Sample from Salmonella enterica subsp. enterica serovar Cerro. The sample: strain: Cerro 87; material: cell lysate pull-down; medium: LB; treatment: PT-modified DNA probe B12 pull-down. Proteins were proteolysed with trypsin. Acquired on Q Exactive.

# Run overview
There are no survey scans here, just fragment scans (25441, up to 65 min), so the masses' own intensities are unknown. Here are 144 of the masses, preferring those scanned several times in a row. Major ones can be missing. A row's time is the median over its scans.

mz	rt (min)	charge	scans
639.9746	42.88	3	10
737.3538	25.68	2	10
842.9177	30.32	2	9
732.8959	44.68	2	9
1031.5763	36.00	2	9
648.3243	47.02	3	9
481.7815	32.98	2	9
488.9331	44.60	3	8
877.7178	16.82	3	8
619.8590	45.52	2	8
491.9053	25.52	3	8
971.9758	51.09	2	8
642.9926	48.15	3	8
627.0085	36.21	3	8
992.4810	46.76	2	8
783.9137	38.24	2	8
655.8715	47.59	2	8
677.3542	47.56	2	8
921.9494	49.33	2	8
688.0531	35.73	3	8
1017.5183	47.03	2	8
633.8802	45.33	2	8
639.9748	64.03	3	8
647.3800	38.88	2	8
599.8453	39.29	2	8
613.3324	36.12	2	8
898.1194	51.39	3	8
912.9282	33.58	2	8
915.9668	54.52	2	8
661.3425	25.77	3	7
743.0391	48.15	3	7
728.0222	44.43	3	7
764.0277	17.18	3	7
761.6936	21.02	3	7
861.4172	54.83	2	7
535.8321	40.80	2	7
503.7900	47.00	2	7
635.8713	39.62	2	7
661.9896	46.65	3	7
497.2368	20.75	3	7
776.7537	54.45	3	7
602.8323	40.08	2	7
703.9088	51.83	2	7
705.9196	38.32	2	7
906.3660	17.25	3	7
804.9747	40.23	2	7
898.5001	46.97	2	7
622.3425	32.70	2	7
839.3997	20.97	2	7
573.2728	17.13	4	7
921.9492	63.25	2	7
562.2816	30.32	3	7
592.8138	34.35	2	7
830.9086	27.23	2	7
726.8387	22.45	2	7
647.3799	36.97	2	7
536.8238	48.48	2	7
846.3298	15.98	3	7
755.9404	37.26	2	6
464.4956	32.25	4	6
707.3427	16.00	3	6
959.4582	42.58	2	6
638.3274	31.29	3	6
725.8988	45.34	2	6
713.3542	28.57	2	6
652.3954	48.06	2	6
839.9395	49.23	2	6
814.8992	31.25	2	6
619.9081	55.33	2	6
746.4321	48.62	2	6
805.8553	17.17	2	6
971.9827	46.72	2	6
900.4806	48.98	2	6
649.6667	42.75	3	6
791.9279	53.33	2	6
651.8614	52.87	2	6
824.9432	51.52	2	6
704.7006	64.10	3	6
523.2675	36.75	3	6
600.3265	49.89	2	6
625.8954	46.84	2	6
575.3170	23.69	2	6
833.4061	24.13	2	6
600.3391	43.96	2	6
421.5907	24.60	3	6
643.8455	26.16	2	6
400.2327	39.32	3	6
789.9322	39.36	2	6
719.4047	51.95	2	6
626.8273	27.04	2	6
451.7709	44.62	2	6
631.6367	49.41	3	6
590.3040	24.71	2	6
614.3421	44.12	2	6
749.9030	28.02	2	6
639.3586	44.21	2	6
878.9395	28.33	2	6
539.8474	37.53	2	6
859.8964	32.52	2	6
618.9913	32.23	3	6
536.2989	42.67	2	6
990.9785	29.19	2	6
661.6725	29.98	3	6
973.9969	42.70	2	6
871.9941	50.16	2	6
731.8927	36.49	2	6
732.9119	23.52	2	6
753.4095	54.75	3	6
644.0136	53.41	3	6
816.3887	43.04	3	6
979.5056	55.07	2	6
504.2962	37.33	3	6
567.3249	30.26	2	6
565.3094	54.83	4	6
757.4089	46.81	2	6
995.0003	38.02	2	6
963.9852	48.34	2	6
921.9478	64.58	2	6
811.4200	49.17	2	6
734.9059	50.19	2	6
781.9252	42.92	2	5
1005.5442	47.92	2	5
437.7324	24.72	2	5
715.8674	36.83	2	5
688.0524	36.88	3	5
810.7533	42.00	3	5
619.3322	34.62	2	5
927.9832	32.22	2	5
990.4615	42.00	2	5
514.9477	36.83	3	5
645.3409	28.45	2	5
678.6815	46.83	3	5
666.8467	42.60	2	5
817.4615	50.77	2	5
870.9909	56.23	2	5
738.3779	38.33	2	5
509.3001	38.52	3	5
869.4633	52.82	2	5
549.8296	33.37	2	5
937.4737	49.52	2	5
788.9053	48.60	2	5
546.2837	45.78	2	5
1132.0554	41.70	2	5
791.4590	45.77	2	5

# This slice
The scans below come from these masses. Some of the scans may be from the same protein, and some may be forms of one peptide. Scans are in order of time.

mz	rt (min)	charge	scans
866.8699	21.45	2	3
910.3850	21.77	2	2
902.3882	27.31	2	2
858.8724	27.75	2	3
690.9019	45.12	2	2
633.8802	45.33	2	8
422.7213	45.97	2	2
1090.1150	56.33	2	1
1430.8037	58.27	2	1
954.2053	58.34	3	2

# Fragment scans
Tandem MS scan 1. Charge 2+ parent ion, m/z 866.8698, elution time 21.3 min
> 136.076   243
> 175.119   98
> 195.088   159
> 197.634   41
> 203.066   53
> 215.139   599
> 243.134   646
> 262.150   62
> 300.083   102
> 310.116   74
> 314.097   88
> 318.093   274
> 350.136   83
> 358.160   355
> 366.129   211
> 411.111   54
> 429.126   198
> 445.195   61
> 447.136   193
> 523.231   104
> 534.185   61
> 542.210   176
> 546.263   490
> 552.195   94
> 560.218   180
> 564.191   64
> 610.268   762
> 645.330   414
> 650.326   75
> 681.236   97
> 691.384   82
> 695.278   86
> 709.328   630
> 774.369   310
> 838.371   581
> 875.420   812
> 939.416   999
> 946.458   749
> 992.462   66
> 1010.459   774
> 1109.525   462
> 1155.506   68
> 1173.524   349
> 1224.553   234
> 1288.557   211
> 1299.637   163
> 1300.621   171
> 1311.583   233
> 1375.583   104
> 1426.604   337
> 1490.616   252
Rank 1: IEDSDYATEVSNM[Oxidation]SR
Match confidence: firm, 99%
Source protein: Flagellin (A8D33_19445, A0A3V7NAT7) (or a close relative)
Assignments:
- y8, 939.416
- y8-CH4SO, 875.420
- y9, 1010.459
- y5, 610.268
- y9-CH4SO, 946.458
- b2, 243.134
- y6, 709.328
- a2, 215.139
- y7, 838.371
- y5-CH4SO, 546.263
- y10-CH4SO, 1109.525
- y6-CH4SO, 645.330
- b3, 358.160
- y10, 1173.524
- y13-CH4SO, 1426.604
- internal DSD, 318.093
- y13, 1490.616
- immonium Y, 136.076
- y11-CH4SO, 1224.553
- y12-CH4SO, 1311.583
- internal SDY, 366.129
- y11, 1288.557
- internal EDSD, 447.136
- b5, 560.218
- b5-H2O, 542.210
- y4, 523.231
- y12, 1375.583
- internal DSD-H2O, 300.083
- y1, 175.119
- internal DYA, 350.136
- y10-H2O, 1155.506
- y9-H2O, 992.462
- y2, 262.150
- b4, 445.195
- internal DS, 203.066

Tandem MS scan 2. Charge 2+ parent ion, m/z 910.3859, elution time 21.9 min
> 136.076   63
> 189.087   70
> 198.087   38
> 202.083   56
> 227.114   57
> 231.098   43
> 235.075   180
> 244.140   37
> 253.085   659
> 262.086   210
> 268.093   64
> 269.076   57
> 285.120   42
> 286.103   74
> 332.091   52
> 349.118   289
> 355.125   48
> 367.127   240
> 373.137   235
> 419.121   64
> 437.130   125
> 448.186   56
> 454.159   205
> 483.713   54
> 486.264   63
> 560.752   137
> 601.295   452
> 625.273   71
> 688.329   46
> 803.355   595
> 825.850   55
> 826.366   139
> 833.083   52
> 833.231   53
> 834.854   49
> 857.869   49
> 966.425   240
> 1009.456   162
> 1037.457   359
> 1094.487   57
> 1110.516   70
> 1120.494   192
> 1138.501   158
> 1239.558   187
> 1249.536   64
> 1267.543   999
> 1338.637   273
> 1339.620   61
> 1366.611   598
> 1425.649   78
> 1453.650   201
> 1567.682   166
Rank 1: SRIEDSDYATEVSNM[Oxidation]S
Match confidence: firm, 99%
Source protein: Flagellin (A8D33_19445, A0A3V7NAT7) (or a close relative)
Assignments:
- b11, 1267.543
- y2, 253.085
- b12, 1366.611
- b7, 803.355
- b5, 601.295
- b9, 1037.457
- y3-H2O, 349.118
- b8, 966.425
- y3, 367.127
- internal NM[Oxidation], 262.086
- y4, 454.159
- b13, 1453.650
- b10-H2O, 1120.494
- y2-H2O, 235.075
- b14, 1567.682
- a9, 1009.456
- b10, 1138.501
- b10-H2O++, 560.752
- y4-NH3, 437.130
- a13, 1425.649
- b11-H2O++, 625.273
- y2-CH4SO, 189.087
- b11-H2O, 1249.536
- immonium Y, 136.076
- b4, 486.264
- b2-NH3, 227.114
- internal VSNM[Oxidation], 448.186
- internal SN, 202.083
- b8++, 483.713
- b15++, 857.869
- b6, 688.329
- internal TE, 231.098
- b2, 244.140

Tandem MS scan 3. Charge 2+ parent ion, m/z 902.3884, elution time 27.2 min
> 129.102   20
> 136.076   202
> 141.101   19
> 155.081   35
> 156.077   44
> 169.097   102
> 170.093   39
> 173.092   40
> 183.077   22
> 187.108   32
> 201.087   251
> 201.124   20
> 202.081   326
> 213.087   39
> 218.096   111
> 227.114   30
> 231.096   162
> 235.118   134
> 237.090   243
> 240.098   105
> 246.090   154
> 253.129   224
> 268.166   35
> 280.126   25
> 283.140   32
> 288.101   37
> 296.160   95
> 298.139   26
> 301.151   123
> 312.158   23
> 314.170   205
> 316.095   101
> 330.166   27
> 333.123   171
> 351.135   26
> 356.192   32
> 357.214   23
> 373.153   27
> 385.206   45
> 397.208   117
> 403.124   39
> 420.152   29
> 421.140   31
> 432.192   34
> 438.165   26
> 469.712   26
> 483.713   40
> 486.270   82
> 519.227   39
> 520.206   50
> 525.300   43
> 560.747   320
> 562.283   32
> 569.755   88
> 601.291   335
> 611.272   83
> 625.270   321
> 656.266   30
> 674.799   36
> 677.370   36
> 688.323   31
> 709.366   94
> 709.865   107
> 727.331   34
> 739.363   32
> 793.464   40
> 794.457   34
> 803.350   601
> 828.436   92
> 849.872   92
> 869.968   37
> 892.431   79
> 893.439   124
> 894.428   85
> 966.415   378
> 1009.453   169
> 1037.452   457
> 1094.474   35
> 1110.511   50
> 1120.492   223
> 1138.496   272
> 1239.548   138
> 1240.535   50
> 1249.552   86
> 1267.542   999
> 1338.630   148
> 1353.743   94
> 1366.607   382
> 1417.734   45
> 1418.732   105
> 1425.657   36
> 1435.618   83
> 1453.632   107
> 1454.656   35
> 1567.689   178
Compared with scan 2, this peptide measures about 15.99 Da lighter. Recurring here: that scan's b8, b8++, b9, b10, b11, b12, b13 and b14. Moved by the same mass, divided by the ion's charge: that scan's b15++ to 849.872, y2 to 237.090, y3 to 351.135, y4 to 438.165.
Rank 1: SRIEDSDYATEVSNMS
Match confidence: firm, 99%
Source protein: Flagellin (A8D33_19445, A0A3V7NAT7) (or a close relative)
Assignments:
- b11, 1267.542
- b7, 803.350
- b9, 1037.452
- b12, 1366.607
- b8, 966.415
- b5, 601.291
- internal SN, 202.081
- b11-H2O++, 625.270
- b10-H2O++, 560.747
- b10, 1138.496
- y2, 237.090
- b10-H2O, 1120.492
- immonium Y, 136.076
- b14, 1567.689
- y3-H2O, 333.123
- a9, 1009.453
- internal TE, 231.096
- internal NM, 246.090
- a11, 1239.548
- internal VSN, 301.151
- internal NM-CO, 218.096
- b13, 1453.632
- internal VS-H2O, 169.097
- b15++, 849.872
- b10++, 569.755
- b11-H2O, 1249.552
- b13-H2O, 1435.618
- b4, 486.270
- y5-NH3, 520.206
- a10, 1110.511
- internal AT, 173.092
- b8++, 483.713
- internal TE-H2O, 213.087
- b9++, 519.227
- b12-H2O++, 674.799
- internal AT-H2O, 155.081
- b13++, 727.331
- internal VSNM, 432.192
- internal VS, 187.108
- internal VSN-H2O, 283.140
- b6, 688.323
- y4-NH3, 421.140
- b2-NH3, 227.114
- y4-H2O, 420.152
- internal TEV, 330.166
- y3, 351.135
- y4, 438.165

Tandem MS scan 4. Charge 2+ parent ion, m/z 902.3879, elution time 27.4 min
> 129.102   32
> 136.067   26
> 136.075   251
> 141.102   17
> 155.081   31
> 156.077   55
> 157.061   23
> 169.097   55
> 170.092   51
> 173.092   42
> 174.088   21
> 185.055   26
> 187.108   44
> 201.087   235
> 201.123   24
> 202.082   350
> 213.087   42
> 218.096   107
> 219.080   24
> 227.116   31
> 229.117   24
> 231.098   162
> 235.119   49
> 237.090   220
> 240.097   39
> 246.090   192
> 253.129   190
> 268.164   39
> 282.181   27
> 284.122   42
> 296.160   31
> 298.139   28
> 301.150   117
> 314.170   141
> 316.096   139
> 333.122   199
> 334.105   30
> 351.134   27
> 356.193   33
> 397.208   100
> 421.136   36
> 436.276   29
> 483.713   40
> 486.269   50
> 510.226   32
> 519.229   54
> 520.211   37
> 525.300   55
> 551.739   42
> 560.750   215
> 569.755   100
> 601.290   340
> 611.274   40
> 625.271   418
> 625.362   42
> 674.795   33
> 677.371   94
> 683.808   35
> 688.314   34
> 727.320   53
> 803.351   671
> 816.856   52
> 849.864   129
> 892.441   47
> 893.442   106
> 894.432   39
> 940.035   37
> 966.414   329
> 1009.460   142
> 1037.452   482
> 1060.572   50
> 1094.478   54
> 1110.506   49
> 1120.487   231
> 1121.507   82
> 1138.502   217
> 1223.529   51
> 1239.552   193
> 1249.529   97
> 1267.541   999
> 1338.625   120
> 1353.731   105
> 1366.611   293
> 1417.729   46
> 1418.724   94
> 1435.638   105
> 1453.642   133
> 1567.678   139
The same precursor as scan 3 and at about the same time. Shared peaks include that scan's b11, b12, b13, b13++, b14, b15++, y2 and y3.
Rank 1: SRIEDSDYATEVSNMS
Match confidence: firm, 99%
Source protein: Flagellin (A8D33_19445, A0A3V7NAT7) (or a close relative)
Assignments:
- b11, 1267.541
- b7, 803.351
- b9, 1037.452
- b11-H2O++, 625.271
- internal SN, 202.082
- b5, 601.290
- b8, 966.414
- b12, 1366.611
- immonium Y, 136.075
- b10-H2O, 1120.487
- y2, 237.090
- b10, 1138.502
- b10-H2O++, 560.750
- y3-H2O, 333.122
- a11, 1239.552
- internal NM, 246.090
- internal TE, 231.098
- a9, 1009.460
- b14, 1567.678
- b13, 1453.642
- b15++, 849.864
- internal VSN, 301.150
- internal NM-CO, 218.096
- b13-H2O, 1435.638
- b10++, 569.755
- b11-H2O, 1249.529
- internal VS-H2O, 169.097
- b9++, 519.229
- b13++, 727.320
- b4, 486.269
- a10, 1110.506
- internal VS, 187.108
- internal TE-H2O, 213.087
- internal AT, 173.092
- b8++, 483.713
- y5-NH3, 520.211
- y4-NH3, 421.136
- b12++, 683.808
- b6, 688.314
- b12-H2O++, 674.795
- b9-H2O++, 510.226
- b2-NH3, 227.116
- internal AT-H2O, 155.081
- y3-NH3, 334.105
- y3, 351.134
- internal EV-CO, 201.123
- internal EV, 229.117
- y2-H2O, 219.080
- internal SN-CO, 174.088

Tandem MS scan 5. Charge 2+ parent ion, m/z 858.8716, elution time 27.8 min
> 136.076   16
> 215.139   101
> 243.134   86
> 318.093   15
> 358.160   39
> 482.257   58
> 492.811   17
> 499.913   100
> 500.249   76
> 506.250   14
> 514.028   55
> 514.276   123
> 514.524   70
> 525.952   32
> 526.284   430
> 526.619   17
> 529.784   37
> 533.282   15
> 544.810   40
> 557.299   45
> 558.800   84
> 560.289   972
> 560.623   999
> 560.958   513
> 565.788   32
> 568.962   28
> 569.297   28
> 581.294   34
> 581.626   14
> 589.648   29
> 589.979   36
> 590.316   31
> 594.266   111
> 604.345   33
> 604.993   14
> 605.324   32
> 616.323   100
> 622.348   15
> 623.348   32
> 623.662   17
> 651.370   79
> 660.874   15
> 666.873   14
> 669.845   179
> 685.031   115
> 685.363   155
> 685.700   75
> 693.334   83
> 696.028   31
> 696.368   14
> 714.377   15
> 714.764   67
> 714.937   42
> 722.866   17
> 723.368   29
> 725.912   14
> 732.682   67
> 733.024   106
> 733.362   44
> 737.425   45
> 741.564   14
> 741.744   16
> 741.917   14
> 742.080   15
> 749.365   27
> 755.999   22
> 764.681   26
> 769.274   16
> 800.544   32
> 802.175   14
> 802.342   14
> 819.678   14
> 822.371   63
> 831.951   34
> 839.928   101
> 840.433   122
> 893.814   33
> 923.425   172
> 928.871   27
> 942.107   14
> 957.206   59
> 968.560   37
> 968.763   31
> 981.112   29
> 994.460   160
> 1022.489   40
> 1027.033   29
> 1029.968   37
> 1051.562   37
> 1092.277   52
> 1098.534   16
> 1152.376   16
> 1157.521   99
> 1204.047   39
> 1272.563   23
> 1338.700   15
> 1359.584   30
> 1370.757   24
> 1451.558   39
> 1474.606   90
Compared with scan 1, the neutral mass is about 16.00 Da lighter. The peaks in common include scan 1's b2 and b3. Moved by the same mass: that scan's y5 to 594.266, y6 to 693.334, y7 to 822.371, y8 to 923.425, y9 to 994.460.
Rank 1: IEDSDYATEVSNMSR
Match confidence: good, 90%
Source protein: Flagellin (A8D33_19445, A0A3V7NAT7) (or a close relative)
Assignments:
- y8, 923.425
- y9, 994.460
- y5, 594.266
- a2, 215.139
- y10, 1157.521
- y13, 1474.606
- b2, 243.134
- y6, 693.334
- y7, 822.371
- b3, 358.160
- y12, 1359.584
- immonium Y, 136.076

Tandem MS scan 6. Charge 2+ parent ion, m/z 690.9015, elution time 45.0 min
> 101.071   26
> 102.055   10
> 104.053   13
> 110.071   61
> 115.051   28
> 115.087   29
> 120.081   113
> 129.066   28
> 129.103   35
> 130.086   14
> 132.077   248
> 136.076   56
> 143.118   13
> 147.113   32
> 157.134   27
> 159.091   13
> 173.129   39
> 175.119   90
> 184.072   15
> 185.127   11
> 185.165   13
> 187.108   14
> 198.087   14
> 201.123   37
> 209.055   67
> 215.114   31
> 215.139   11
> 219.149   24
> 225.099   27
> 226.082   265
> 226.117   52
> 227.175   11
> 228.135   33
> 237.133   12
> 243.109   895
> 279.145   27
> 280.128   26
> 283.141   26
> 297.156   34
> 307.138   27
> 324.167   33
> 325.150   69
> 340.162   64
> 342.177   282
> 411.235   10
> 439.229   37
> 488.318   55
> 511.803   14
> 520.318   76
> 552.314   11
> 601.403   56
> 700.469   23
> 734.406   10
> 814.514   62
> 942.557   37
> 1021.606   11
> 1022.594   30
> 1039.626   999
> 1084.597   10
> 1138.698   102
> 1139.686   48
Rank 1: NQVPQNVLSLLR
Match confidence: firm, 99%
Source protein: Flagellin (A8D33_19445, A0A3V7NAT7) (or a close relative)
Assignments:
- y9, 1039.626
- b2, 243.109
- b3, 342.177
- b2-NH3, 226.082
- y10, 1138.698
- y1, 175.119
- y9++, 520.318
- b3-NH3, 325.150
- internal PQN, 340.162
- y7, 814.514
- y5, 601.403
- y4, 488.318
- internal PQ, 226.117
- internal LS-CO, 173.129
- b4, 439.229
- internal LS, 201.123
- internal QV, 228.135
- b3-H2O, 324.167
- a2, 215.114
- y9-NH3, 1022.594
- b2-H2O, 225.099
- immonium Q, 101.071
- y6, 700.469
- y9-NH3++, 511.803
- internal PQNVL, 552.314
- y9-H2O, 1021.606
- internal LL, 227.175
- a4, 411.235

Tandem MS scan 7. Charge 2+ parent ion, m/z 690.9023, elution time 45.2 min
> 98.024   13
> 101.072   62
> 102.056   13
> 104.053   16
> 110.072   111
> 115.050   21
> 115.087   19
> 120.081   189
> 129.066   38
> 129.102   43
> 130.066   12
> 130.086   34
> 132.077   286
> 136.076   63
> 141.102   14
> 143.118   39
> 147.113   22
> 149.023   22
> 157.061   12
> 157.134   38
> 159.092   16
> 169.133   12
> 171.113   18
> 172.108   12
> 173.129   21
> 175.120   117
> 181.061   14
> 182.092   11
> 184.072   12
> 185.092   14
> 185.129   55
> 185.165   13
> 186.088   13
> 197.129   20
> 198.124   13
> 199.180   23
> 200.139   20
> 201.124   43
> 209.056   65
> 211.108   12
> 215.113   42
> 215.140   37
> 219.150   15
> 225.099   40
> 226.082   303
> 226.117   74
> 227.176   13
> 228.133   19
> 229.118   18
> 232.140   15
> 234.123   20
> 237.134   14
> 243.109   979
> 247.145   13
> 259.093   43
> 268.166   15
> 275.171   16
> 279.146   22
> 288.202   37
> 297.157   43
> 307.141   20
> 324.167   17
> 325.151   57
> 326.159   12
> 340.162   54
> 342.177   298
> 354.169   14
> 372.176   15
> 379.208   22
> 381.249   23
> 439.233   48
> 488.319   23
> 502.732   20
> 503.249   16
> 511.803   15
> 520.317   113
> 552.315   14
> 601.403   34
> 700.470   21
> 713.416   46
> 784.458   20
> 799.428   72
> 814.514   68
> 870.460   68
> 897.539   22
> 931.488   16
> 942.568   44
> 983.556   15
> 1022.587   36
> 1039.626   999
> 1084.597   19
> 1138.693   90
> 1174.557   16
The same precursor as scan 6 and at about the same time. Recurring here: that scan's y1, y4, y5, y6, y7, y9, y9++ and y10.
Rank 1: NQVPQNVLSLLR
Match confidence: firm, 99%
Source protein: Flagellin (A8D33_19445, A0A3V7NAT7) (or a close relative)
Assignments:
- y9, 1039.626
- b2, 243.109
- b2-NH3, 226.082
- b3, 342.177
- y1, 175.120
- y9++, 520.317
- y10, 1138.693
- internal PQ, 226.117
- y7, 814.514
- immonium Q, 101.072
- b3-NH3, 325.151
- internal PQN, 340.162
- b4, 439.233
- y8, 942.568
- internal LS, 201.124
- a2, 215.113
- b2-H2O, 225.099
- y2, 288.202
- y5, 601.403
- internal LL-CO, 199.180
- y4, 488.319
- internal LS-CO, 173.129
- y6, 700.470
- internal VP, 197.129
- internal QV-CO, 200.139
- internal QV, 228.133
- b3-H2O, 324.167
- y9-NH3++, 511.803
- internal PQNVL, 552.315
- internal LL, 227.176
- internal PQ-CO, 198.124
- internal VP-CO, 169.133

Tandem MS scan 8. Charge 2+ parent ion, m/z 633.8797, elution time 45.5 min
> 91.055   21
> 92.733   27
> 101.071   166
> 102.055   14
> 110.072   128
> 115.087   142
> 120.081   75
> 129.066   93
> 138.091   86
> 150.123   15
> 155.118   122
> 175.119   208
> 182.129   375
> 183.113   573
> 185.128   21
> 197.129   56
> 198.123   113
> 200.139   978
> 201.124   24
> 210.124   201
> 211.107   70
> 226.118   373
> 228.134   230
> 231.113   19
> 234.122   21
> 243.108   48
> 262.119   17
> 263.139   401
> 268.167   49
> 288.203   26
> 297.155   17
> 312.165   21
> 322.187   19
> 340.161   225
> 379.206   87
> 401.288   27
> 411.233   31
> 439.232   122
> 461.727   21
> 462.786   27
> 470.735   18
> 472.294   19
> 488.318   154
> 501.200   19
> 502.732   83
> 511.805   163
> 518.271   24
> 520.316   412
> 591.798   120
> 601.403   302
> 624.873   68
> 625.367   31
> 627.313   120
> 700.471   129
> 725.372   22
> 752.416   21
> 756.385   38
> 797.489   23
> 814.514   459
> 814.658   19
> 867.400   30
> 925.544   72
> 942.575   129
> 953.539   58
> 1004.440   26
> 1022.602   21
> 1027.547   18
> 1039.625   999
Relative to scan 6, the neutral mass is about 114.04 Da lighter. Shared peaks include scan 6's y1, y4, y5, y6, y7, y9 and y9++. Shifted by that mass: scan 6's b3 to 228.134 (b2 here).
Rank 1: QVPQNVLSLLR
Match confidence: firm, 99%
Source protein: Flagellin (A8D33_19445, A0A3V7NAT7) (or a close relative)
Assignments:
- y9, 1039.625
- a2, 200.139
- internal LS-H2O, 183.113
- y7, 814.514
- y9++, 520.316
- internal PQ, 226.118
- y5, 601.403
- b2, 228.134
- internal PQN, 340.161
- y1, 175.119
- b2-H2O, 210.124
- a1, 101.071
- y9-NH3++, 511.805
- y4, 488.318
- y8, 942.575
- y6, 700.471
- internal VPQN, 439.232
- internal PQ-CO, 198.123
- y8-NH3, 925.544
- b2-NH3, 211.107
- parent-H2O++, 624.873
- internal VP, 197.129
- internal QN, 243.108
- parent-NH3++, 625.367
- y3, 401.288
- y8-H2O++, 462.786
- y2, 288.203
- internal LS, 201.124
- y7-NH3, 797.489
- y9-NH3, 1022.602

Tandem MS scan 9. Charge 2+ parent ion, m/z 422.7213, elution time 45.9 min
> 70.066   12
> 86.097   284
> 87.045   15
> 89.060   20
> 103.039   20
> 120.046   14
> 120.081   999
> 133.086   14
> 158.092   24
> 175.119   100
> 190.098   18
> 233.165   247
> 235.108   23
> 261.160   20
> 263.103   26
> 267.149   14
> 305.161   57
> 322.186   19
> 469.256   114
Rank 1: not identified

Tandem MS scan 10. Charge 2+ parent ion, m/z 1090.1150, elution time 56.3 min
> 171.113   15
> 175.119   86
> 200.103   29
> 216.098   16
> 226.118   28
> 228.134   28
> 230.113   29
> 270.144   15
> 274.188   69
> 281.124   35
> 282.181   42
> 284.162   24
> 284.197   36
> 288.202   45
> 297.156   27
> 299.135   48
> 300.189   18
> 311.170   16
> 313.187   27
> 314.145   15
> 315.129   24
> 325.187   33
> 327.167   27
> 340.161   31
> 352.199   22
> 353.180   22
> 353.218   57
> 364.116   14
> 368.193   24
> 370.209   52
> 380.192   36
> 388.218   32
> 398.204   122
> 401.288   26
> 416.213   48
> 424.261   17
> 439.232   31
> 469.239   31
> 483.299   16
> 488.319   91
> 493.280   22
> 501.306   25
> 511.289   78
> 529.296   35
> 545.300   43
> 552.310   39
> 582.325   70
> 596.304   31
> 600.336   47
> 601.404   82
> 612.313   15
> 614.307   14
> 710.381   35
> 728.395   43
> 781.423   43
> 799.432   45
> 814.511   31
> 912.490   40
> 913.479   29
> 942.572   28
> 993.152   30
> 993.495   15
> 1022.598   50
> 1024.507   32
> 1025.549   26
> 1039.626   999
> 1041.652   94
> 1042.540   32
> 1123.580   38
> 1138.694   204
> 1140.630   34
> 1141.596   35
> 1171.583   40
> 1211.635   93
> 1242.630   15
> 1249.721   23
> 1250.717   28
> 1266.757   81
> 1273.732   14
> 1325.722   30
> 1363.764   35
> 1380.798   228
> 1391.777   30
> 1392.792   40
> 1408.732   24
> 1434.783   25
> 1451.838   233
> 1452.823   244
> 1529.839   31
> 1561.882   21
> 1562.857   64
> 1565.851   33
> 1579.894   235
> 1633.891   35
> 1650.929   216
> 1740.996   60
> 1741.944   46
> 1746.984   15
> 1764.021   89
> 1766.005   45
Compared with scan 7, this peptide measures about 798.43 Da heavier. The peaks in common include scan 7's y1, y2, y4, y5, y7, y8, y9 and y10.
Rank 1: AGTSVLAQANQVPQNVLSLLR
Match confidence: firm, 99%
Source protein: Flagellin (A8D33_19445, A0A3V7NAT7) (or a close relative)
Assignments:
- y9, 1039.626
- y14, 1579.894
- y13, 1451.838
- y12, 1380.798
- y15, 1650.929
- y10, 1138.694
- b5-H2O, 398.204
- y4, 488.319
- y16, 1764.021
- y1, 175.119
- y5, 601.404
- y11, 1266.757
- b6-H2O, 511.289
- b7-H2O, 582.325
- y14-NH3, 1562.857
- y9-NH3, 1022.598
- b4-H2O, 299.135
- b5, 416.213
- b7, 600.336
- b9, 799.432
- y2, 288.202
- b9-H2O, 781.423
- b8, 728.395
- internal PQNVL, 552.310
- b12-NH3, 1123.580
- internal VLA, 284.197
- b8-H2O, 710.381
- y15-NH3, 1633.891
- b6, 529.296
- y12-NH3, 1363.764
- internal QVP, 325.187
- a5, 388.218
- b11-NH3, 1024.507
- internal NQVP, 439.232
- internal PQN, 340.161
- y7, 814.511
- internal AQ, 200.103
- b3, 230.113
- b10, 913.479
- y11-NH3 isotope, 1250.717
- y8, 942.572
- internal QV, 228.134
- internal PQ, 226.118
- internal LAQ, 313.187
- y3, 401.288
- a6, 501.306
- y11-NH3, 1249.721
- y14-H2O, 1561.882
- internal QAN, 314.145
- y16-NH3, 1746.984

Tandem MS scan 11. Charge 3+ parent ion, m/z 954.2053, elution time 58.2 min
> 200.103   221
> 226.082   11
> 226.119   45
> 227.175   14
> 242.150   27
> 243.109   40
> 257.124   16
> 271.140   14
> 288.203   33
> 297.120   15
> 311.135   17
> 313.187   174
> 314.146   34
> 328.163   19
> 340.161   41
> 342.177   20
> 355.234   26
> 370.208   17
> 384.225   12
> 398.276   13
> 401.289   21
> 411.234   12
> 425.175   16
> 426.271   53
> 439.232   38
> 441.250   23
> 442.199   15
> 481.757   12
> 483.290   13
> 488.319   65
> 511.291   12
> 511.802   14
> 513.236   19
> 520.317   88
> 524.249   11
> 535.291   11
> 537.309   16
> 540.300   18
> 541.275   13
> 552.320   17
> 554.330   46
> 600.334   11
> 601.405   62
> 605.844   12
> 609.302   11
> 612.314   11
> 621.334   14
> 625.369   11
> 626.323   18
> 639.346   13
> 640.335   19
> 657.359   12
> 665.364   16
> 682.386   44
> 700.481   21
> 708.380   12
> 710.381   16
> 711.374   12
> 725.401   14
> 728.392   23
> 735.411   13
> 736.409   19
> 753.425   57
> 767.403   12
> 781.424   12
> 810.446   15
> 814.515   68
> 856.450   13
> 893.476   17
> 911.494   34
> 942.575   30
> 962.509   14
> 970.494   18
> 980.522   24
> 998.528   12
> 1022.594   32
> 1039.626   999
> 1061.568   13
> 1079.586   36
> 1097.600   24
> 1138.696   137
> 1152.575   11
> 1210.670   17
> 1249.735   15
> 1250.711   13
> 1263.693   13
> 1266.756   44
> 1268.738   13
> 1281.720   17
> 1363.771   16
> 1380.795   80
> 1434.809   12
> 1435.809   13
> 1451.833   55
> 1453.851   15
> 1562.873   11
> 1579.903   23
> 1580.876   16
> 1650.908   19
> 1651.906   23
Relative to scan 10, the neutral mass is about 681.38 Da heavier. The peaks in common include scan 10's y7, y8, y9, y10, y11, y12, y13 and y14. Moved by the same mass: scan 10's b3 to 911.494 (b9 here), b5 to 1097.600 (b11 here), b6 to 1210.670 (b12 here), b7 to 1281.720 (b13 here).
Rank 1: AQILQQAGTSVLAQANQVPQNVLSLLR
Match confidence: firm, 99%
Source protein: Flagellin (A8D33_19445, A0A3V7NAT7) (or a close relative)
Assignments:
- y9, 1039.626
- b2, 200.103
- b3, 313.187
- y10, 1138.696
- y9++, 520.317
- y12, 1380.795
- y7, 814.515
- y4, 488.319
- y5, 601.405
- b7, 753.425
- y13, 1451.833
- b4, 426.271
- b5, 554.330
- internal PQ, 226.119
- b6, 682.386
- y11, 1266.756
- internal PQN, 340.161
- internal NQ, 243.109
- internal NQVP, 439.232
- b11-H2O, 1079.586
- internal QAN, 314.146
- b9, 911.494
- y2, 288.203
- y9-NH3, 1022.594
- y8, 942.575
- internal QI, 242.150
- internal QIL, 355.234
- b10-H2O, 980.522
- b11, 1097.600
- y14, 1579.903
- y3, 401.289
- internal NQV, 342.177
- internal QQA, 328.163
- b12, 1210.670
- internal LQQ, 370.208
- b9-H2O, 893.476
- b13, 1281.720
- b5-NH3, 537.309
- y12-NH3, 1363.771
- internal QQ, 257.124
- b6-NH3, 665.364
- b8, 810.446
- y11-NH3, 1249.735
- internal IL, 227.175
- internal AQA, 271.140
- y9-NH3++, 511.802
- internal PQNVLS, 639.346
- internal QILQ, 483.290
- y13-NH3 isotope, 1435.809
- b7-H2O, 735.411
- a4, 398.276
- b10, 998.528
- internal LAQA, 384.225
- y13-NH3, 1434.809
- y14-NH3, 1562.873
- y11-NH3++, 625.369

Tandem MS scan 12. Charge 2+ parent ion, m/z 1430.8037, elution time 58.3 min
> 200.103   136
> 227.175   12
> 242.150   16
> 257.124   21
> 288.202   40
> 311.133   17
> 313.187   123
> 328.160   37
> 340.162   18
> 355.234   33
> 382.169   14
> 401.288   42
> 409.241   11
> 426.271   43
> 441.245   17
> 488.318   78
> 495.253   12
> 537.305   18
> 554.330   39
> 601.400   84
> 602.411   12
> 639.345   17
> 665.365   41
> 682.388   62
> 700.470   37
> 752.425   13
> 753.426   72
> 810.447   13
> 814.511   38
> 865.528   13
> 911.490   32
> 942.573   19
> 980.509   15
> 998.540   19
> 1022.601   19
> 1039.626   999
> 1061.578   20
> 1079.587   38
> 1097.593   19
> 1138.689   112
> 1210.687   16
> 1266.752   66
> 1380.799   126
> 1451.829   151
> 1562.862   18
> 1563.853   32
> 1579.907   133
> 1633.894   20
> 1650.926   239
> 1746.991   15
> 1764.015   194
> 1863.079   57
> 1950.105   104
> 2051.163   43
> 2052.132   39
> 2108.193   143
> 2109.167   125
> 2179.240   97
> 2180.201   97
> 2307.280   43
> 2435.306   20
The same neutral mass as scan 11, at another charge and at about the same time. Recurring here: scan 11's y7, y8, y9, y10, y11, y12, y13 and y14.
Rank 1: AQILQQAGTSVLAQANQVPQNVLSLLR
Match confidence: firm, 99%
Source protein: Flagellin (A8D33_19445, A0A3V7NAT7) (or a close relative)
Assignments:
- y9, 1039.626
- y15, 1650.926
- y16, 1764.015
- y13, 1451.829
- y20, 2108.193
- b2, 200.103
- y14, 1579.907
- y12, 1380.799
- b3, 313.187
- y10, 1138.689
- y18, 1950.105
- y21, 2179.240
- y5, 601.400
- y4, 488.318
- b7, 753.426
- y11, 1266.752
- b6, 682.388
- y17, 1863.079
- b4, 426.271
- y22, 2307.280
- y19, 2051.163
- y3, 401.288
- b6-NH3, 665.365
- y2, 288.202
- b5, 554.330
- y7, 814.511
- b11-H2O, 1079.587
- internal QQA, 328.160
- y6, 700.470
- internal QIL, 355.234
- b9, 911.490
- y14-NH3 isotope, 1563.853
- internal QQ, 257.124
- y15-NH3, 1633.894
- b11, 1097.593
- y8, 942.573
- y9-NH3, 1022.601
- b5-NH3, 537.305
- internal PQN, 340.162
- y14-NH3, 1562.862
- internal LQQA, 441.245
- internal PQNVLS, 639.345
- internal QI, 242.150
- b12, 1210.687
- y16-NH3, 1746.991
- b10-H2O, 980.509
- b8, 810.447
- internal IL, 227.175
- b4-NH3, 409.241

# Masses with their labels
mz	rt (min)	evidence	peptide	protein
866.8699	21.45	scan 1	IEDSDYATEVSNM[Oxidation]SR	Flagellin (A0A3V7NAT7) (or a close relative)
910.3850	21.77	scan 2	SRIEDSDYATEVSNM[Oxidation]S	Flagellin (A0A3V7NAT7) (or a close relative)
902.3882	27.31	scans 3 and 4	SRIEDSDYATEVSNMS	Flagellin (A0A3V7NAT7) (or a close relative)
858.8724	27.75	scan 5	IEDSDYATEVSNMSR	Flagellin (A0A3V7NAT7) (or a close relative)
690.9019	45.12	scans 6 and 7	NQVPQNVLSLLR	Flagellin (A0A3V7NAT7) (or a close relative)
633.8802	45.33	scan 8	QVPQNVLSLLR	Flagellin (A0A3V7NAT7) (or a close relative)
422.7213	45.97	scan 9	unknown	-
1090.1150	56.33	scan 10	AGTSVLAQANQVPQNVLSLLR	Flagellin (A0A3V7NAT7) (or a close relative)
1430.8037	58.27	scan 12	AQILQQAGTSVLAQANQVPQNVLSLLR	Flagellin (A0A3V7NAT7) (or a close relative)
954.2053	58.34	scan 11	AQILQQAGTSVLAQANQVPQNVLSLLR	Flagellin (A0A3V7NAT7) (or a close relative)

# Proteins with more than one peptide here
- Scans 1, 2, 3, 4, 5, 6, 7, 8, 10, 11 and 12: 6 peptides of Flagellin (A8D33_19445, A0A3V7NAT7). These scans cover residues 379-422 of its 422 residues. Each could also come from a close relative.